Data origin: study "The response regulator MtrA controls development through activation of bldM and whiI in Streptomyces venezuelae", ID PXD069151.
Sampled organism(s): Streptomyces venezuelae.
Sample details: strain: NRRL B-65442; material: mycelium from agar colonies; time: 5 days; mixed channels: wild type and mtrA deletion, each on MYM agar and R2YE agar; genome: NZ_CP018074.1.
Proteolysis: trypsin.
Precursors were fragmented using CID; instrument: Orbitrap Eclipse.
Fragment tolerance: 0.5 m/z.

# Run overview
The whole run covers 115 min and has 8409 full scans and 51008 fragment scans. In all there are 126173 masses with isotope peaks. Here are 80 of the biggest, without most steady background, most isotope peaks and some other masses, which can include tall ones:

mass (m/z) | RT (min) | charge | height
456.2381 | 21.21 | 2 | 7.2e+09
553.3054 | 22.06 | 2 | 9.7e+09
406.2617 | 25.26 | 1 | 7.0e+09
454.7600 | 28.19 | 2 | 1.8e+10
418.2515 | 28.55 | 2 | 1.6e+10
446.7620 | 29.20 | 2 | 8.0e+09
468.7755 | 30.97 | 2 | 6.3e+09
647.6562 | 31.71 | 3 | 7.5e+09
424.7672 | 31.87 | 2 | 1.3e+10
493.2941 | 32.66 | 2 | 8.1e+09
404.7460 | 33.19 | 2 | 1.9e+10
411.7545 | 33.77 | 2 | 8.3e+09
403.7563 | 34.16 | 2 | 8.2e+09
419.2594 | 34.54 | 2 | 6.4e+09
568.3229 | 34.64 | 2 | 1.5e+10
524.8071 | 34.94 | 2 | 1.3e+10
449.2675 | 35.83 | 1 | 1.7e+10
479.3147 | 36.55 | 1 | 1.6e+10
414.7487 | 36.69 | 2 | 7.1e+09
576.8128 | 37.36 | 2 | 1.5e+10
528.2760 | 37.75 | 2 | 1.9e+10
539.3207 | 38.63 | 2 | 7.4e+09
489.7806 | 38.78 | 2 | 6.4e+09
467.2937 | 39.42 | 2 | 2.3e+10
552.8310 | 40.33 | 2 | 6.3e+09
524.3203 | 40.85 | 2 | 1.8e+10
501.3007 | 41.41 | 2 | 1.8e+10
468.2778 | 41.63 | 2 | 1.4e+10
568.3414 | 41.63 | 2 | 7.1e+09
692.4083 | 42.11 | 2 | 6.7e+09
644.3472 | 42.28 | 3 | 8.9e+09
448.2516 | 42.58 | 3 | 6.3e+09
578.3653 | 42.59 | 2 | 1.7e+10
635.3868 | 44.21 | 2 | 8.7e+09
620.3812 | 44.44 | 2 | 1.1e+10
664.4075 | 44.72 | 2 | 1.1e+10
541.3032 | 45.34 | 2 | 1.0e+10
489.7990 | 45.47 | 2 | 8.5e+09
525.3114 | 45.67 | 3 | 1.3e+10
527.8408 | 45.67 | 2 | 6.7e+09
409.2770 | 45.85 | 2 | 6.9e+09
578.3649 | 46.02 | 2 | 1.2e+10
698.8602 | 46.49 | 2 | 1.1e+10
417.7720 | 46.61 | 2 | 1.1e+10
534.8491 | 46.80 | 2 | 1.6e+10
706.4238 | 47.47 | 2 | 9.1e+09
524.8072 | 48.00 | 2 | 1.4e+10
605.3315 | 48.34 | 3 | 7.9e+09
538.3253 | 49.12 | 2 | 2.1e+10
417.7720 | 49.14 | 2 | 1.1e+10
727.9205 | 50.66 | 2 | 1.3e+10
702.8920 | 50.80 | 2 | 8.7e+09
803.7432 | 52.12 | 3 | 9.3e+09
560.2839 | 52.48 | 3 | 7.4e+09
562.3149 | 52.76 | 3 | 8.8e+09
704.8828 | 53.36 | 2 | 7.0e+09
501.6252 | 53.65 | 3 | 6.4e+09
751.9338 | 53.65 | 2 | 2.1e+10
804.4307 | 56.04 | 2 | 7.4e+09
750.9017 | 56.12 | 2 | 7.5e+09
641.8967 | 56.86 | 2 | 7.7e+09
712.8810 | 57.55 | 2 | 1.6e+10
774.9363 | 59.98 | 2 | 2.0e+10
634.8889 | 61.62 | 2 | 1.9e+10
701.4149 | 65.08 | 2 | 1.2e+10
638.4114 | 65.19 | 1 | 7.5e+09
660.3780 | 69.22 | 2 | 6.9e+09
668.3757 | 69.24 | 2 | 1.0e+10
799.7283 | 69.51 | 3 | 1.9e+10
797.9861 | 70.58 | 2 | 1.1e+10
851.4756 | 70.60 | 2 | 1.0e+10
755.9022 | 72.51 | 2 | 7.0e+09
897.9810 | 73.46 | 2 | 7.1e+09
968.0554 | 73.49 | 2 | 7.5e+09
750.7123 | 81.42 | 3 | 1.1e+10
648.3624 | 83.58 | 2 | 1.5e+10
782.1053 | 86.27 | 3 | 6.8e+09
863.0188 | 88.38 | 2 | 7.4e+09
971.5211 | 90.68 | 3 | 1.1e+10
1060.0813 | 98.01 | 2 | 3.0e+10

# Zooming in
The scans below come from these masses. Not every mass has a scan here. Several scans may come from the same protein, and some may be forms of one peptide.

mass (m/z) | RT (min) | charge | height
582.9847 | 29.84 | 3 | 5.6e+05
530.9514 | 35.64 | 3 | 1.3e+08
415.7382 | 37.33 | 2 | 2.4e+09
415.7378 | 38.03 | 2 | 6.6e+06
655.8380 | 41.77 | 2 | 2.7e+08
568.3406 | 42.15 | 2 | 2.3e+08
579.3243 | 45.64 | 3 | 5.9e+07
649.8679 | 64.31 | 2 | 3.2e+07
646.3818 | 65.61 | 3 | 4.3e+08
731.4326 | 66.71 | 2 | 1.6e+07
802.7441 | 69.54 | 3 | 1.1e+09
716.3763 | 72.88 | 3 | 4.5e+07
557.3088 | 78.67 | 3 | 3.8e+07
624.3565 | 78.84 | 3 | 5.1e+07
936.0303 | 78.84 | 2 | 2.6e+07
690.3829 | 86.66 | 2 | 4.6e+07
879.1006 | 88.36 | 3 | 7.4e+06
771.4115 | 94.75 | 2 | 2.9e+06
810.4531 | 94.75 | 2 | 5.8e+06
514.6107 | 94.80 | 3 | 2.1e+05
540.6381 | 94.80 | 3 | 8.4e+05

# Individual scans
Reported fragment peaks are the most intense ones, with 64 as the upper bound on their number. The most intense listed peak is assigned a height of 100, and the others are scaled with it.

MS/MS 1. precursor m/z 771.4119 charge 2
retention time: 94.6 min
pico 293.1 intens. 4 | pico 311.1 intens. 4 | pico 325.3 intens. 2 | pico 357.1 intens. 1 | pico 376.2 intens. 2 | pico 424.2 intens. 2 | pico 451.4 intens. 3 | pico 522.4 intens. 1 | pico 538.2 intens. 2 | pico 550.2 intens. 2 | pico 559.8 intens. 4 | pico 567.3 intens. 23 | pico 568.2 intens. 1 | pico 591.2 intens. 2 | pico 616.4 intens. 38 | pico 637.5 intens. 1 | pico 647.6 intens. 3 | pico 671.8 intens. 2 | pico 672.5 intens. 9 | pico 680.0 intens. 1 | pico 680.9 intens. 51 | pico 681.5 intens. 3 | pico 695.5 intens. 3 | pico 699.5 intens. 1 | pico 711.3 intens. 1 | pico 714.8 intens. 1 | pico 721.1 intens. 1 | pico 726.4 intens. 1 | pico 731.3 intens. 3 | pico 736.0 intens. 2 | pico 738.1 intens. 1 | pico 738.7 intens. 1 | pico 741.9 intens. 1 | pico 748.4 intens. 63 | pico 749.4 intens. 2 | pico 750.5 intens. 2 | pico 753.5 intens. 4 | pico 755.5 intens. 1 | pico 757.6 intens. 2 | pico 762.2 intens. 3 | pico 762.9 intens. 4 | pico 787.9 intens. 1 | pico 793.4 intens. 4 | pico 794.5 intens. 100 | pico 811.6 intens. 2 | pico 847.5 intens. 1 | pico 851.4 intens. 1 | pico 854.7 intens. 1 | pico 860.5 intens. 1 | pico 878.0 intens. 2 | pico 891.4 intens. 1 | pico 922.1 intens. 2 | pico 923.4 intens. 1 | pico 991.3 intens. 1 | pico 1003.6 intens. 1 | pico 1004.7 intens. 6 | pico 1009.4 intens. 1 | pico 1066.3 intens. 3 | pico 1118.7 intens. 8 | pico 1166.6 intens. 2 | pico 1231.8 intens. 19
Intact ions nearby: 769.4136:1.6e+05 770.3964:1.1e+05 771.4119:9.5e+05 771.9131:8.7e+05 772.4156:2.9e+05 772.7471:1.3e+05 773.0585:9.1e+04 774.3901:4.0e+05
Candidates, best first:
  (+304.21)-AFGDVPLNLEY 99%
Labelled peaks: 311.1 y2; 424.2 y3; 538.2 y4; 748.4 y6; 1166.6 y10; 376.2 b1; 695.5 b4; 794.5 b5; 1004.7 b7; 1118.7 b8; 1231.8 b9; 293.1 y2-H2O; 749.4 y6 isotope

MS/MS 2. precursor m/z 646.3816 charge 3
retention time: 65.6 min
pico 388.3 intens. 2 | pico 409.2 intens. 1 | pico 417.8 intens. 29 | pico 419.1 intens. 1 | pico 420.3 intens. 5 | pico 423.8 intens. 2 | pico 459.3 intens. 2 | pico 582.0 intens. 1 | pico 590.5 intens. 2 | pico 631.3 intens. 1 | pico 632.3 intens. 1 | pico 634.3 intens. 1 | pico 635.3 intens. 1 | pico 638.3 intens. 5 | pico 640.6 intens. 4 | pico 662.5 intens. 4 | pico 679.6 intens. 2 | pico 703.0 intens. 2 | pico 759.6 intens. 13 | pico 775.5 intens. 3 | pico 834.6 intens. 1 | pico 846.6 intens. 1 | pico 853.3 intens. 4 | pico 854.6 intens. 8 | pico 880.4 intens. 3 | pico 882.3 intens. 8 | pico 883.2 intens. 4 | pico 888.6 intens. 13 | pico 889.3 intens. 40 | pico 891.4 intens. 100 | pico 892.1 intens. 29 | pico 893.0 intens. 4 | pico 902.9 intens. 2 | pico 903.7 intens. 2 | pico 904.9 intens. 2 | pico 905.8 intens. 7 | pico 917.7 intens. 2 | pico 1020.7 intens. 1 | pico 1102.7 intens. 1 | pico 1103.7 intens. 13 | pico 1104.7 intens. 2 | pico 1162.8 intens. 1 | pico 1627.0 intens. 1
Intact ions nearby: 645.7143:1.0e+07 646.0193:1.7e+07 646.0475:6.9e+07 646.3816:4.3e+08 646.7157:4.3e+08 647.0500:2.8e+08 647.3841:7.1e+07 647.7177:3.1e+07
Candidates, best first:
  (+304.21)-DLEIAAADNLK(+304.21)R 99%
Labelled peaks: 834.6 y4; 417.8 y4^2+; 1020.7 y6; 1162.8 y8; 638.3 y9^2+; 703.0 y10^2+; 759.6 y11^2+; 420.3 b1; 662.5 b3; 775.5 b4; 423.8 b5^2+; 1103.7 b8; 882.3 b11^2+; 590.5 y2-NH3; 640.6 parent-H2O^3+; 1104.7 b8 isotope

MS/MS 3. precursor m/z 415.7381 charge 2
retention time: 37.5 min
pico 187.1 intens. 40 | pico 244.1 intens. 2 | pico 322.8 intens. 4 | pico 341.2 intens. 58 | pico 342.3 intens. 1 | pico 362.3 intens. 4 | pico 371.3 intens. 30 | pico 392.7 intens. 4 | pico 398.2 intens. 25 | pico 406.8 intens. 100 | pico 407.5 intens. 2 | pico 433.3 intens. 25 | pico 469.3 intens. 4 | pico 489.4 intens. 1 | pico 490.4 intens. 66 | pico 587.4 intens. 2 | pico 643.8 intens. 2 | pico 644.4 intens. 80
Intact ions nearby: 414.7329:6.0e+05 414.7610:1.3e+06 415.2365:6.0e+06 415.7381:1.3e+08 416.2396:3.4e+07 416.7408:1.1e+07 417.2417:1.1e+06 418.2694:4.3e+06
Candidates, best first:
  (+304.21)-GAGPGPA 95%
Labelled peaks: 187.1 y2; 244.1 y3; 341.2 y4; 398.2 y5; 469.3 y6; 362.3 b1; 433.3 b2; 490.4 b3; 587.4 b4; 644.4 b5; 406.8 parent-H2O^2+

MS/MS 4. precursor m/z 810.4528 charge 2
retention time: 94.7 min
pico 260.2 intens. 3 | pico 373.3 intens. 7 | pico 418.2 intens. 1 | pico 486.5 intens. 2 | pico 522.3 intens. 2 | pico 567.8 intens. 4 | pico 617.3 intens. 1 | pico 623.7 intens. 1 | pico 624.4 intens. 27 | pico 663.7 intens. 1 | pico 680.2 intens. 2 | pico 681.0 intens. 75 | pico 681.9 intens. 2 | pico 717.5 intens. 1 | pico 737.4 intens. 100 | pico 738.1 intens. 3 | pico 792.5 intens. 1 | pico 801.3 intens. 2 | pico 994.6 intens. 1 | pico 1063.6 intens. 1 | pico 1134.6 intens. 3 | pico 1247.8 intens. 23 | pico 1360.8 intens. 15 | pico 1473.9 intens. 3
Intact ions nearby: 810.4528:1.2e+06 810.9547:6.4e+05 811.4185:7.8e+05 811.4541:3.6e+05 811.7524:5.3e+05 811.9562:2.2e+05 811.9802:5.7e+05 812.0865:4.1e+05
Candidates, best first:
  (+304.21)-IAVDEAC(+57.02)AILLQ 99%
Labelled peaks: 260.2 y2; 373.3 y3; 717.5 y6; 1063.6 b7; 1134.6 b8; 1247.8 b9; 624.4 b9^2+; 1360.8 b10; 1473.9 b11

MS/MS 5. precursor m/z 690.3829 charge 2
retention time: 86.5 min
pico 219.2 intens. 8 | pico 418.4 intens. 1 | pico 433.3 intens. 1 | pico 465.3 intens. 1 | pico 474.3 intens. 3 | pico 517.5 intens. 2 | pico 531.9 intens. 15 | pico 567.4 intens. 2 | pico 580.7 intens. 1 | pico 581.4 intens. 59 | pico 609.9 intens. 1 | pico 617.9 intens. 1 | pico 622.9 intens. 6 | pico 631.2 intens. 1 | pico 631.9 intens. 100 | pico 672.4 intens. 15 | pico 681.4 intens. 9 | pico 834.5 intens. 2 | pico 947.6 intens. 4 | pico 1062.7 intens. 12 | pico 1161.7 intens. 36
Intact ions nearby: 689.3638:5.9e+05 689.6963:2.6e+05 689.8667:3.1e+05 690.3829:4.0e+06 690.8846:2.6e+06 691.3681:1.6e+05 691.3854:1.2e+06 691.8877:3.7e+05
Candidates, best first:
  (+304.21)-LVDDSLDVTV 99%
Labelled peaks: 219.2 y2; 433.3 y4; 418.4 b1; 517.5 b2; 834.5 b5; 947.6 b6; 474.3 b6^2+; 1062.7 b7; 1161.7 b8; 681.4 parent-H2O^2+

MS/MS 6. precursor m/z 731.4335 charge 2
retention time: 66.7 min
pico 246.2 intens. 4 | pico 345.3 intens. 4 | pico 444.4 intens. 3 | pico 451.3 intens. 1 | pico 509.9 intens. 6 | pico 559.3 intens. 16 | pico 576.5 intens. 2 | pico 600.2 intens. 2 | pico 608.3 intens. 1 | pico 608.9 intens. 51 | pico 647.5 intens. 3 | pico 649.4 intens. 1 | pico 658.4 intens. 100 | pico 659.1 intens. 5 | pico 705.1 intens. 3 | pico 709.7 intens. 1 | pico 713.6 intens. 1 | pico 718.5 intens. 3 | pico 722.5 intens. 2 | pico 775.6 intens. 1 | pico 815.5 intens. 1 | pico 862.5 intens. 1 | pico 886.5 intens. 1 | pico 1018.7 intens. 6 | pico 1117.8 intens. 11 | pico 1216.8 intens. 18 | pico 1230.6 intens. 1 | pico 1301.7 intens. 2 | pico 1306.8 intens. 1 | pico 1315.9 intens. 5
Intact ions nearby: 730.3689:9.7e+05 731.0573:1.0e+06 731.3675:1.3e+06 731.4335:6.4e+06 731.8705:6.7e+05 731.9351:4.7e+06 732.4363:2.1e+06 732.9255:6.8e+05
Candidates, best first: unknown

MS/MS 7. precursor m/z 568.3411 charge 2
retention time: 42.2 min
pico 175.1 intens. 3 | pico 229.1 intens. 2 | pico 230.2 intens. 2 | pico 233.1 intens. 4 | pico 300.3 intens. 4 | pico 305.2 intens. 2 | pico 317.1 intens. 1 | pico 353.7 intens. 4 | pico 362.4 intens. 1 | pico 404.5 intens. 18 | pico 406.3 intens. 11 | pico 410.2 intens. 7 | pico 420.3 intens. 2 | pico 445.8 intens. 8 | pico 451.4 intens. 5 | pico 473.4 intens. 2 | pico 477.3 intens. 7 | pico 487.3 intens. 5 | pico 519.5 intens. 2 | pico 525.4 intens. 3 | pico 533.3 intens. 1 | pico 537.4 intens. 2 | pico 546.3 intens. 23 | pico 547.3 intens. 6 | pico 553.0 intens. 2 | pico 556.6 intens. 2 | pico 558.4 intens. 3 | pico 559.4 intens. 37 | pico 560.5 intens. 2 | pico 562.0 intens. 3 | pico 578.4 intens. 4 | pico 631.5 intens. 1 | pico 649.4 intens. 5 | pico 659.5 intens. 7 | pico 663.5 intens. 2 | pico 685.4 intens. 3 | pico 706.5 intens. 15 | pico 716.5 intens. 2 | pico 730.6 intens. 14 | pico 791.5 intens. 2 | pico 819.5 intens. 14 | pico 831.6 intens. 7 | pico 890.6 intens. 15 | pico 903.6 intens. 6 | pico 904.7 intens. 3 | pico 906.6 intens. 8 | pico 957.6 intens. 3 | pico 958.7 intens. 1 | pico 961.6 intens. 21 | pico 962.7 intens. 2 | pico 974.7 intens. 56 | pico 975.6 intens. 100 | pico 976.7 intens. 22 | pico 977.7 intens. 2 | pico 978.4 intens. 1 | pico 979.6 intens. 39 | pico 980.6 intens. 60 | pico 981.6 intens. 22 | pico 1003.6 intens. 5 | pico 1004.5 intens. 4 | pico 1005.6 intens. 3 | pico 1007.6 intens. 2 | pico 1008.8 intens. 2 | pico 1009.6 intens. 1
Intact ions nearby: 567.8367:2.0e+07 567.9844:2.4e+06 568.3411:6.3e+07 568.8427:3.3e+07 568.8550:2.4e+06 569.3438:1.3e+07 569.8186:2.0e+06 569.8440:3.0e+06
Candidates, best first:
  (+304.21)-TATAGLAAR 99%
Labelled peaks: 175.1 y1; 487.3 y5; 558.4 y6; 659.5 y7; 730.6 y8; 406.3 b1; 477.3 b2; 578.4 b3; 649.4 b4; 706.5 b5; 819.5 b6; 890.6 b7; 961.6 b8; 229.1 y2-NH3; 300.3 y3-NH3; 631.5 b4-H2O; 559.4 parent-H2O^2+; 962.7 b8 isotope

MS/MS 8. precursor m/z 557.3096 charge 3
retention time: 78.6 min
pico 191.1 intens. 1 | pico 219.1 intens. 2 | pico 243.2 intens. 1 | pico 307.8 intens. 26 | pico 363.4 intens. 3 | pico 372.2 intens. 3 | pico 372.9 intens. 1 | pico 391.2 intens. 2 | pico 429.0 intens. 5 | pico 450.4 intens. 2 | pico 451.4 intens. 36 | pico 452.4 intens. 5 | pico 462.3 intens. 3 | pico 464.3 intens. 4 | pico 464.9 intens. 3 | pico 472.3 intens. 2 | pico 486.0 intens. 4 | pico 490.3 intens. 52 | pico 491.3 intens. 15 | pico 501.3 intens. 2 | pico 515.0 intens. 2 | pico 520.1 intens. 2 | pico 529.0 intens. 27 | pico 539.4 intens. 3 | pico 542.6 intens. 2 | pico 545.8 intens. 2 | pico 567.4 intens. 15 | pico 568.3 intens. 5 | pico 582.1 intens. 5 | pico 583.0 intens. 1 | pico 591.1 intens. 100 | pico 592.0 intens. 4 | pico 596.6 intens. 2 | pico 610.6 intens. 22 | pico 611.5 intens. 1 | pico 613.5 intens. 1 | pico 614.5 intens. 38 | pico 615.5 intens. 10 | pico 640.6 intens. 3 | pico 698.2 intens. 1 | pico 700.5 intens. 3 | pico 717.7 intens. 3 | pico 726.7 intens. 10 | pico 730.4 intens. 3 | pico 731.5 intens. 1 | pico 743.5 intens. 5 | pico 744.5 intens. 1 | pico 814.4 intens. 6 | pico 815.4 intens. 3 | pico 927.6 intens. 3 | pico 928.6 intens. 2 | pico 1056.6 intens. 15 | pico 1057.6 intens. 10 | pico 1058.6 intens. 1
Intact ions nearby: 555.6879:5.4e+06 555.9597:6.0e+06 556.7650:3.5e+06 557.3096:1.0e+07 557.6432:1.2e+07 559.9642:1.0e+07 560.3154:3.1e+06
Candidates, best first:
  AFGDVPLNLEYK(+304.21) 99%
Labelled peaks: 451.4 y1; 614.5 y2; 307.8 y2^2+; 743.5 y3; 372.2 y3^2+; 429.0 y4^2+; 486.0 y5^2+; 591.1 y7^2+; 640.6 y8^2+; 726.7 y10^2+; 219.1 b2; 391.2 b4; 490.3 b5; 700.5 b7; 814.4 b8; 927.6 b9; 464.3 b9^2+; 1056.6 b10; 529.0 b10^2+; 610.6 b11^2+; 472.3 b5-H2O; 462.3 a5; 452.4 y1 isotope; 491.3 b5 isotope; 615.5 y2 isotope; 744.5 y3 isotope; 815.4 b8 isotope; 928.6 b9 isotope; 1057.6 b10 isotope

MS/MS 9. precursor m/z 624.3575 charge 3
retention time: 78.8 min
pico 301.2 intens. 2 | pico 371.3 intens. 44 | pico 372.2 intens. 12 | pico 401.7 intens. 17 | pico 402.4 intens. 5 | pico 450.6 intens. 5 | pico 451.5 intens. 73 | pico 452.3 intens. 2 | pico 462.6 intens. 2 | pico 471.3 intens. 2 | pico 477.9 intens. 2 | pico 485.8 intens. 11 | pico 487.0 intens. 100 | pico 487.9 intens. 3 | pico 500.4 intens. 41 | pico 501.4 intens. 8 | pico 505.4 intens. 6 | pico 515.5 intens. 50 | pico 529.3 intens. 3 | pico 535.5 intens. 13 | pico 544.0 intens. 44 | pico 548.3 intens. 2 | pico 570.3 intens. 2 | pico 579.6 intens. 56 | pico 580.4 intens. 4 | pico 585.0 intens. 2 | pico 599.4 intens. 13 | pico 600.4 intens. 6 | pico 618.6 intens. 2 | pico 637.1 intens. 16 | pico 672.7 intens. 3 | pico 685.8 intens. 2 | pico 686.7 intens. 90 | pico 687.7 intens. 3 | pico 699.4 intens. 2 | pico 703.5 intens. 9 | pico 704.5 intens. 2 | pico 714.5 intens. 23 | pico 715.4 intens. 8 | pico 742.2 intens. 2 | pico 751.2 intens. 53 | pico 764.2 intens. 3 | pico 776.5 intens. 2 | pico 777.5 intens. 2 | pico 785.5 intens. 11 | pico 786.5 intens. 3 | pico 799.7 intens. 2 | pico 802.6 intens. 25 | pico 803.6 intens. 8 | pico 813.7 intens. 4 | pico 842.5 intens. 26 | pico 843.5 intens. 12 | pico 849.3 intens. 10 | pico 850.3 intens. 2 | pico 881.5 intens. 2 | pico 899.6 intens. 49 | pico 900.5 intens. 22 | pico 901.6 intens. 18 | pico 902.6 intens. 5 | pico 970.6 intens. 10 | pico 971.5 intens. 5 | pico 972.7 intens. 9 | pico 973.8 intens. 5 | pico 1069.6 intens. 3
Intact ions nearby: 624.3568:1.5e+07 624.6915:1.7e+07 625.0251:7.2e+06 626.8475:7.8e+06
Candidates, best first:
  (+304.21)-LDGLVVAGGADVEPVR 99%
Labelled peaks: 371.3 y3; 500.4 y4; 599.4 y5; 714.5 y6; 785.5 y7; 842.5 y8; 899.6 y9; 970.6 y10; 485.8 y10^2+; 1069.6 y11; 535.5 y11^2+; 703.5 b4; 802.6 b5; 451.5 b6^2+; 972.7 b7; 487.0 b7^2+; 515.5 b8^2+; 544.0 b9^2+; 579.6 b10^2+; 637.1 b11^2+; 686.7 b12^2+; 751.2 b13^2+; 849.3 b15^2+; 505.4 a2; 372.2 y3 isotope; 501.4 y4 isotope; 600.4 y5 isotope; 704.5 b4 isotope; 715.4 y6 isotope; 786.5 y7 isotope; 803.6 b5 isotope; 843.5 y8 isotope; 900.5 y9 isotope; 971.5 y10 isotope; 973.8 b7 isotope

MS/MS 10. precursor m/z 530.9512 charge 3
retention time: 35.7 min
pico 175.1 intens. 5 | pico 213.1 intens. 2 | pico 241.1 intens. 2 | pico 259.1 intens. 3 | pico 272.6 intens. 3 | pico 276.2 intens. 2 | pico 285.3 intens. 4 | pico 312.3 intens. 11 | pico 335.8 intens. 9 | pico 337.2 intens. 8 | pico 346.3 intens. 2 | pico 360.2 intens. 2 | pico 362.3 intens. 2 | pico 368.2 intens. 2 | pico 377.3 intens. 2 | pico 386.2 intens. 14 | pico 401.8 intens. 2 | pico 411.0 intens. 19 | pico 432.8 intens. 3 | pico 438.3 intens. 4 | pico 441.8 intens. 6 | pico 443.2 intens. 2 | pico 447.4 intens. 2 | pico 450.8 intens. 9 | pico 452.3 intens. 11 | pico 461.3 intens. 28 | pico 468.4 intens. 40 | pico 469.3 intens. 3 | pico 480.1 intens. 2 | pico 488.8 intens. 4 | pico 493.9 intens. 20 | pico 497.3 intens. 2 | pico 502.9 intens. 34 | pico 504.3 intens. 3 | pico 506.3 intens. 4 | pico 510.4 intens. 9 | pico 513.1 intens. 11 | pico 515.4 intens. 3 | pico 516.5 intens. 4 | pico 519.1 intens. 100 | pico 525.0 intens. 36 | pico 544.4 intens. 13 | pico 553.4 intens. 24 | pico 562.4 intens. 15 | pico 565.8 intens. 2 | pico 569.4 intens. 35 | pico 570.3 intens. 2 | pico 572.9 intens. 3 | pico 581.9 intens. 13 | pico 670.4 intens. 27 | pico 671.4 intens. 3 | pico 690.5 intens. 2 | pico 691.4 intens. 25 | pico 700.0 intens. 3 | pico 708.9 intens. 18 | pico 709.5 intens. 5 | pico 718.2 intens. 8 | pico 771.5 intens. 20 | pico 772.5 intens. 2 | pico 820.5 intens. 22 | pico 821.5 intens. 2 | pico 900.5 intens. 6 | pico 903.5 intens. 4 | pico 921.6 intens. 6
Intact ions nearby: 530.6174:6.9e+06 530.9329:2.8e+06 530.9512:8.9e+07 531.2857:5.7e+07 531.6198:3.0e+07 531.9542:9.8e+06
Candidates, best first:
  (+304.21)-GVTEETTTGVHR 99%
Labelled peaks: 175.1 y1; 312.3 y2; 468.4 y4; 569.4 y5; 285.3 y5^2+; 670.4 y6; 335.8 y6^2+; 771.5 y7; 386.2 y7^2+; 900.5 y8; 450.8 y8^2+; 515.4 y9^2+; 565.8 y10^2+; 362.3 b1; 562.4 b3; 691.4 b4; 820.5 b5; 921.6 b6; 708.9 b11^2+; 506.3 y9-H2O^2+; 544.4 b3-H2O; 903.5 b6-H2O; 452.3 b6-H2O^2+; 502.9 b7-H2O^2+; 553.4 b8-H2O^2+; 581.9 b9-H2O^2+; 411.0 y11^3+ or b5^2+; 461.3 b2 or b6^2+; 525.0 parent-H2O^3+; 469.3 y4 isotope; 570.3 y5 isotope; 671.4 y6 isotope; 772.5 y7 isotope; 821.5 b5 isotope

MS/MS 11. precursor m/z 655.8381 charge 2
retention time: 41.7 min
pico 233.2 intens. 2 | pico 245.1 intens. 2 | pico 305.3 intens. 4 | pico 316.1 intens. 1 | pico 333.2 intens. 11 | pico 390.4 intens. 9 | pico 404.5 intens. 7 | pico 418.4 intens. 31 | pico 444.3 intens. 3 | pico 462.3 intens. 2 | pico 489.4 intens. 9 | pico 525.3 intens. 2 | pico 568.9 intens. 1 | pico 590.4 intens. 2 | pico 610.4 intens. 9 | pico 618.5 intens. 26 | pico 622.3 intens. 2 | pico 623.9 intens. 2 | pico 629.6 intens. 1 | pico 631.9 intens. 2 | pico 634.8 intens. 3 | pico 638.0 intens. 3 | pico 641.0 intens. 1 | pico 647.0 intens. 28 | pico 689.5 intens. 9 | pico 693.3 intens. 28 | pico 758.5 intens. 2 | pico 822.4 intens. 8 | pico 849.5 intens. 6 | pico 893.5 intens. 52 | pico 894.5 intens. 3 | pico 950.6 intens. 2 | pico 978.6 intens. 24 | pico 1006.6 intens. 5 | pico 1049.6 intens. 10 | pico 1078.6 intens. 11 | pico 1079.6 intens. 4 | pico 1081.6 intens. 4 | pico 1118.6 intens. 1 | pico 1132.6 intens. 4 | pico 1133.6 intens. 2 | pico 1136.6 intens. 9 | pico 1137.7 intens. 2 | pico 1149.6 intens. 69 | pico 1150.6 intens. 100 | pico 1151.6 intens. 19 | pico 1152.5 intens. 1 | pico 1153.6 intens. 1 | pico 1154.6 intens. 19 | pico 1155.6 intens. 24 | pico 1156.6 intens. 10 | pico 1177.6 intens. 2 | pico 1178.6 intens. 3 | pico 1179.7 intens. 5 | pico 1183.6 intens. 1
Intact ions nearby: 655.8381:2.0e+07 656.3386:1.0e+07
Candidates, best first:
  (+304.21)-LM(+15.99)AGEAADGR 40%
Labelled peaks: 489.4 y5; 893.5 y9; 693.3 b4; 822.4 b5; 1136.6 b9; 1118.6 b9-H2O; 390.4 a1; 418.4 b1 or y4; 618.5 y6 or b3-H2O; 647.0 parent-H2O^2+; 894.5 y9 isotope; 1137.7 b9 isotope

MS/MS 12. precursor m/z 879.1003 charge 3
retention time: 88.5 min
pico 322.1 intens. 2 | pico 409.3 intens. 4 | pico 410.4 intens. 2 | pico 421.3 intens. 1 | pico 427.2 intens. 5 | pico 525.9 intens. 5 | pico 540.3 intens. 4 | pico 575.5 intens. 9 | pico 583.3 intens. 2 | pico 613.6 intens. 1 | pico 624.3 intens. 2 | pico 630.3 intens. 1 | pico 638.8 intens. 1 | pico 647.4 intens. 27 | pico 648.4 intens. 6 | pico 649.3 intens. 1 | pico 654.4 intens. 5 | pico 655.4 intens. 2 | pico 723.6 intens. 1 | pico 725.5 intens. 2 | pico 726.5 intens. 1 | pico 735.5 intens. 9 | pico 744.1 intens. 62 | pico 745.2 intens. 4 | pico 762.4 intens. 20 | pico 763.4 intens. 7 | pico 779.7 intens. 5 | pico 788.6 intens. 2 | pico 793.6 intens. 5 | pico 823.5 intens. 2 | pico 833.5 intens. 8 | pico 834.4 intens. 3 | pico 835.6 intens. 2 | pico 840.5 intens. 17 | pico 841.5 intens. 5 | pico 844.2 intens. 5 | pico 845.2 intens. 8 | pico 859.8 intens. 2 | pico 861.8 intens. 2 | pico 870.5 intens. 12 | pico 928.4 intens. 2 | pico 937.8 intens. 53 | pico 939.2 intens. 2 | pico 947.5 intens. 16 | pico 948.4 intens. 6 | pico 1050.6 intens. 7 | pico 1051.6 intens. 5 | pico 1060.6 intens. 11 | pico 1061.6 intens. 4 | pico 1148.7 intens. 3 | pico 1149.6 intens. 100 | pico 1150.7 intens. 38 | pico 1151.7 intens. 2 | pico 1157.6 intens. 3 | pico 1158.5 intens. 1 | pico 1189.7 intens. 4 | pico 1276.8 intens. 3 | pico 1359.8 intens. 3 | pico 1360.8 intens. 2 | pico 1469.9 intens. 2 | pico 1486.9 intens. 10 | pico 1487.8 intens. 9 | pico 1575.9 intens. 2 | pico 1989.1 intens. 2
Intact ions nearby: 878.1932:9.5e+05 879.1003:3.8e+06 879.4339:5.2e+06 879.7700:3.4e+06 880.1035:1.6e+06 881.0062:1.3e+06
Candidates, best first:
  (+304.21)-WTDDDLVPLSEINADPEVM(+15.99)R 99%
Labelled peaks: 421.3 y3; 647.4 y5; 762.4 y6; 833.5 y7; 947.5 y8; 1060.6 y9; 1189.7 y10; 1276.8 y11; 1486.9 y13; 744.1 y13^2+; 793.6 y14^2+; 1050.6 b6; 525.9 b6^2+; 1149.6 b7; 575.5 b7^2+; 1359.8 b9; 1575.9 b11; 845.2 b12^2+; 937.8 b14^2+; 1989.1 b15; 1157.6 b18^2+; 779.7 b11-H2O^2+; 1148.7 b18-H2O^2+; 648.4 y5 isotope; 763.4 y6 isotope; 834.4 y7 isotope; 948.4 y8 isotope; 1051.6 b6 isotope; 1061.6 y9 isotope; 1150.7 b7 isotope; 1360.8 b9 isotope; 1487.8 y13 isotope

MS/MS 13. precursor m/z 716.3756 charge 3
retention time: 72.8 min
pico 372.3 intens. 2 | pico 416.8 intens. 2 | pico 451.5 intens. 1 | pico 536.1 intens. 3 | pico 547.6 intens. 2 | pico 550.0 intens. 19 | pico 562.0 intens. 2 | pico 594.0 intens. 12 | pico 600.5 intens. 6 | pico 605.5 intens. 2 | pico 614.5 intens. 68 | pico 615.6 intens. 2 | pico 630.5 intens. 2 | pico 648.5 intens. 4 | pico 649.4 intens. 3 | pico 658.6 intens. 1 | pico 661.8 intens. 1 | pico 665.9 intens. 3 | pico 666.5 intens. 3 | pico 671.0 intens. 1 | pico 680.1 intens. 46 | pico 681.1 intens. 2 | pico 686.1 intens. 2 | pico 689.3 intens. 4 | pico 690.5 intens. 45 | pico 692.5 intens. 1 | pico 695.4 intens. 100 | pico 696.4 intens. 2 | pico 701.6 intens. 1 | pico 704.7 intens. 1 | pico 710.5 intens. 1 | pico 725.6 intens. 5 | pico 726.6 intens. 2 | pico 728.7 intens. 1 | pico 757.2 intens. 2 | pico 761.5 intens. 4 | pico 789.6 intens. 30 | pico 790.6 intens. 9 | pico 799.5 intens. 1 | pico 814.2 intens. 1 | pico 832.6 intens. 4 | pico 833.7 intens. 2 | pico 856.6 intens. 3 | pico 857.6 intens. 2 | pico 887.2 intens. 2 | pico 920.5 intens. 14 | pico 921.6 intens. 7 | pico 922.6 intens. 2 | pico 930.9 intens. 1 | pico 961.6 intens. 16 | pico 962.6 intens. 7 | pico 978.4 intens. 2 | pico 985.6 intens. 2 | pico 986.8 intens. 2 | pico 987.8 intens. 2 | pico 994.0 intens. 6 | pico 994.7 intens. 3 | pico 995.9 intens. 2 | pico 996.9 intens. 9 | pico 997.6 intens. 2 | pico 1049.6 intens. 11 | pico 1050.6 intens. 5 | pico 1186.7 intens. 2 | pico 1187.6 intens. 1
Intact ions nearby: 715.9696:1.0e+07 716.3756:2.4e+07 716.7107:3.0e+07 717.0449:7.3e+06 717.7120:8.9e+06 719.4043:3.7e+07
Candidates, best first:
  (+304.21)-EITLAEHEMPGLM(+15.99)SIR 99%
Labelled peaks: 789.6 y7; 920.5 y8; 1049.6 y9; 1186.7 y10; 594.0 y10^2+; 648.5 b3; 761.5 b4; 832.6 b5; 961.6 b6; 550.0 b7^2+; 614.5 b8^2+; 680.1 b9^2+; 887.2 b13^2+; 790.6 y7 isotope; 833.7 b5 isotope; 962.6 b6 isotope; 1050.6 y9 isotope; 1187.6 y10 isotope

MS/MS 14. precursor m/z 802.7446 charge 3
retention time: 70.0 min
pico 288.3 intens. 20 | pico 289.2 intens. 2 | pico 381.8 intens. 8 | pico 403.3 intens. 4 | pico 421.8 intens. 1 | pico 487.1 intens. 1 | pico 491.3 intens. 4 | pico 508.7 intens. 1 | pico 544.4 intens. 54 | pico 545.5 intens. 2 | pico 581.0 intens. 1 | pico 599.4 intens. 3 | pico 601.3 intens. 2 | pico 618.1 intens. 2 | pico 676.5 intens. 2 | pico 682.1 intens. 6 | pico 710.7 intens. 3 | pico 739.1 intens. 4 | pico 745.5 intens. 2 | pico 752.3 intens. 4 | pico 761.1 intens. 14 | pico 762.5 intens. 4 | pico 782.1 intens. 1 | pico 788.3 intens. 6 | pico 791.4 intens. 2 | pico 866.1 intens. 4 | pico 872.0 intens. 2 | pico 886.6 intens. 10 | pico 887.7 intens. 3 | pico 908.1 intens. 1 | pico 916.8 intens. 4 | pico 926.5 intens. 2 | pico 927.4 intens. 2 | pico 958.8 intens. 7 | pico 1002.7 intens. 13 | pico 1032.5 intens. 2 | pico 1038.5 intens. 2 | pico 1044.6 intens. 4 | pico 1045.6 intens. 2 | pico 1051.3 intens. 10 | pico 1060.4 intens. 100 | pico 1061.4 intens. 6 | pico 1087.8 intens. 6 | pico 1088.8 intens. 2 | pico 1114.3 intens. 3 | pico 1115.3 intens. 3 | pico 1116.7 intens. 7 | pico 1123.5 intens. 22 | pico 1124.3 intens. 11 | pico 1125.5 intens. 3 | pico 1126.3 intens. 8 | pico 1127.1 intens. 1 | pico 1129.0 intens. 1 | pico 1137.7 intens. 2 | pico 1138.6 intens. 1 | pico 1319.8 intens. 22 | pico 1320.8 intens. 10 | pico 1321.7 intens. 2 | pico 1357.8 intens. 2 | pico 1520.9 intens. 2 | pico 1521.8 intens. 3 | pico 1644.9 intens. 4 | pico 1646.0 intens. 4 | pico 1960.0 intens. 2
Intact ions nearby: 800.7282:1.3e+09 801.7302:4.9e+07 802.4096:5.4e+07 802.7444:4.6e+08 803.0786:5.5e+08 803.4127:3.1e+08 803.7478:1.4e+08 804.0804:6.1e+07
Candidates, best first: unassigned

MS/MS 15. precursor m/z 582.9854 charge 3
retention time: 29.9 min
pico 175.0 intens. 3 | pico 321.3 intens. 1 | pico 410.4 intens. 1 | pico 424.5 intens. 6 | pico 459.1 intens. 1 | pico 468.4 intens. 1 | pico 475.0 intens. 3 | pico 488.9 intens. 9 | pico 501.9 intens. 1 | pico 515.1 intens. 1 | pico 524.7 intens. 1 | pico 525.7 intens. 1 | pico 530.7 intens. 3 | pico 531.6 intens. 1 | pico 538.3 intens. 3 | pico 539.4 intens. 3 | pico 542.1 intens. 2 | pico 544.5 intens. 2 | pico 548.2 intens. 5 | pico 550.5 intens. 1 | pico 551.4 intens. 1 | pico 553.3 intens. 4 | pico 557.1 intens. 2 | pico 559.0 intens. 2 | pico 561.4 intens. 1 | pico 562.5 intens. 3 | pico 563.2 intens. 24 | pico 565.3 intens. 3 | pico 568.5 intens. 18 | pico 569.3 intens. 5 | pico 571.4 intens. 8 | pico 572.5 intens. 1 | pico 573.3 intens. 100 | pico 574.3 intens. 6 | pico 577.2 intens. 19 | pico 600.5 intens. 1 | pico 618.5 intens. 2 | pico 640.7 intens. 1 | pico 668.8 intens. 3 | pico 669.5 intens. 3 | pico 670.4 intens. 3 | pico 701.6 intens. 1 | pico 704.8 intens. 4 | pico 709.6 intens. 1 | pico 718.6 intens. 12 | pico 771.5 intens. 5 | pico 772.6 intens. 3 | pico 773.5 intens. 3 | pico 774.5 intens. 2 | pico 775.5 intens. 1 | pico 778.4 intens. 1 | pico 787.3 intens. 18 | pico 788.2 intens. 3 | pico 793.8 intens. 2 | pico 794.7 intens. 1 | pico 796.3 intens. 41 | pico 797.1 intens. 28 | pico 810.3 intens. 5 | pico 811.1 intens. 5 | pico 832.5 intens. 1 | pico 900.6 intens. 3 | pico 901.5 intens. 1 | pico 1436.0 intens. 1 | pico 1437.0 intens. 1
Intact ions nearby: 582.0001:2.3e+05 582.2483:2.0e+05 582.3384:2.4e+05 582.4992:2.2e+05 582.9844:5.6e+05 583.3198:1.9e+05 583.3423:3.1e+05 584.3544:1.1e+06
Relative to scan 10, this peptide measures about 156.10 Da heavier. Shared peaks include scan 10's y1, y6, y7 and y8. Moved by the same mass, divided by the ion's charge: scan 10's b11^2+ to 787.3 (b12^2+ here).
Candidates, best first:
  (+304.21)-RGVTEETTTGVHR 99%
Labelled peaks: 175.0 y1; 670.4 y6; 771.5 y7; 900.6 y8; 424.5 b5^2+; 488.9 b6^2+; 539.4 b7^2+; 668.8 b10^2+; 787.3 b12^2+; 718.6 b11^2+ or b4; 577.2 parent-H2O^3+; 901.5 y8 isotope

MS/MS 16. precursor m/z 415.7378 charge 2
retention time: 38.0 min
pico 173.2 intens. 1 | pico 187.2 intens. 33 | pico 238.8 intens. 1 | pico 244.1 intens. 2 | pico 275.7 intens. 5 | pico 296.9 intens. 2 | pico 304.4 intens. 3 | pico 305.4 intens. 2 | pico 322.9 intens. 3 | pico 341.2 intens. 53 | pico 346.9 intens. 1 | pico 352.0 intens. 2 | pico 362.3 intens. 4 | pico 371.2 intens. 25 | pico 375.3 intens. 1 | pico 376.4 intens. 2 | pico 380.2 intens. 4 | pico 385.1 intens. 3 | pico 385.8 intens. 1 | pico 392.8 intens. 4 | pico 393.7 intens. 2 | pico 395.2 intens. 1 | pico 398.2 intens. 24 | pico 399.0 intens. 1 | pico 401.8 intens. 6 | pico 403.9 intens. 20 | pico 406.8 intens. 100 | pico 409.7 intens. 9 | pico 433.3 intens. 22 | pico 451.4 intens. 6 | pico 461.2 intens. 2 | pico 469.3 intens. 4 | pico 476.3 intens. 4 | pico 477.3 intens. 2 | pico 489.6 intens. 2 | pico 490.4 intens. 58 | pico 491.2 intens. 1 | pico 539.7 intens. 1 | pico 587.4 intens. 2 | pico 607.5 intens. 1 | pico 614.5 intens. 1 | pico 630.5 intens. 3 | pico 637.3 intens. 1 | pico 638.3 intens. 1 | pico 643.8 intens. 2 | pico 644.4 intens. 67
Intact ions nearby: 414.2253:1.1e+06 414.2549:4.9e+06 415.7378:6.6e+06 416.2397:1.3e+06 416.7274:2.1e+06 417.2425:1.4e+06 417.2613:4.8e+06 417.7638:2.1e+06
The same precursor as scan 3. The peaks in common include scan 3's b1, b2, b3, b5, y2, y4, y5 and y6.
Candidates, best first:
  (+304.21)-GAGPGPA 80%
Labelled peaks: 187.2 y2; 341.2 y4; 398.2 y5; 469.3 y6; 362.3 b1; 433.3 b2; 490.4 b3; 644.4 b5; 380.2 y5-H2O; 406.8 parent-H2O^2+; 399.0 y5 isotope

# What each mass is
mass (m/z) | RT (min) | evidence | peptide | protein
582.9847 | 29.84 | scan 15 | (+304.21)-RGVTEETTTGVHR | ahcY
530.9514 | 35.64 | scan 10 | (+304.21)-GVTEETTTGVHR | ahcY
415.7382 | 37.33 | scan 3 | (+304.21)-GAGPGPA | Anti-sigma regulatory factor (A0A5P2APG6)
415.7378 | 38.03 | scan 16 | (+304.21)-GAGPGPA (uncertain) | Anti-sigma regulatory factor (A0A5P2APG6), if the peptide is right
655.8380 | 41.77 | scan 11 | (+304.21)-LM(+15.99)AGEAADGR (only a guess) | Deferrochelatase (A0A5P2BY29), if the peptide is right
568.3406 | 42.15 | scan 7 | (+304.21)-TATAGLAAR | Anti-sigma regulatory factor (A0A5P2APG6)
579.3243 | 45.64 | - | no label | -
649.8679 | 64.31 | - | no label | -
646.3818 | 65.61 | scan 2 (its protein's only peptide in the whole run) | (+304.21)-DLEIAAADNLK(+304.21)R | Aldehyde dehydrogenase (A0A5P2CKU4) (rests on one peptide)
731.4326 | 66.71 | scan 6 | no label | -
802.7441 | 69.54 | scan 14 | no label | -
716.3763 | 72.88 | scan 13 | (+304.21)-EITLAEHEMPGLM(+15.99)SIR | ahcY
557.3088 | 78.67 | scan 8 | AFGDVPLNLEYK(+304.21) | Inositol-3-phosphate synthase (A0A5P2AS22)
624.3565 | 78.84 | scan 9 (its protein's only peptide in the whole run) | (+304.21)-LDGLVVAGGADVEPVR | Gamma-glutamyl-gamma-aminobutyrate hydrolase (A0A5P2AZS8) (rests on one peptide)
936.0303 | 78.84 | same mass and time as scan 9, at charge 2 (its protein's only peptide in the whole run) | (+304.21)-LDGLVVAGGADVEPVR | Gamma-glutamyl-gamma-aminobutyrate hydrolase (A0A5P2AZS8) (rests on one peptide)
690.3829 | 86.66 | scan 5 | (+304.21)-LVDDSLDVTV | Anti-sigma regulatory factor (A0A5P2APG6)
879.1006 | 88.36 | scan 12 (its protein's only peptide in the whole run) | (+304.21)-WTDDDLVPLSEINADPEVM(+15.99)R | GNAT family N-acetyltransferase (A0A5P2DW95) (rests on one peptide)
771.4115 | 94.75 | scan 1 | (+304.21)-AFGDVPLNLEY | Inositol-3-phosphate synthase (A0A5P2AS22)
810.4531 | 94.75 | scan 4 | (+304.21)-IAVDEAC(+57.02)AILLQ | Anti-sigma regulatory factor (A0A5P2APG6)
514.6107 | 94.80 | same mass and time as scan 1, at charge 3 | (+304.21)-AFGDVPLNLEY | Inositol-3-phosphate synthase (A0A5P2AS22)
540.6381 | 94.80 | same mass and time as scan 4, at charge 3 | (+304.21)-IAVDEAC(+57.02)AILLQ | Anti-sigma regulatory factor (A0A5P2APG6)

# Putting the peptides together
- Scans 1 and 8: 2 peptides of Inositol-3-phosphate synthase (DEJ46_19720, A0A5P2AS22). These scans cover residues 283-294 of its 360 residues.
- Scans 3, 4, 5 and 7: 4 peptides of Anti-sigma regulatory factor (DEJ46_12860, A0A5P2APG6). These scans cover residues 30-38, 51-62, 76-85 and 131-137 of its 137 residues. Scan 16 may belong here too.
- Scans 10, 13 and 15: 3 peptides of Adenosylhomocysteinase (ahcY, A0A5P2AWG5). These scans cover residues 23-38 and 202-214 of its 484 residues.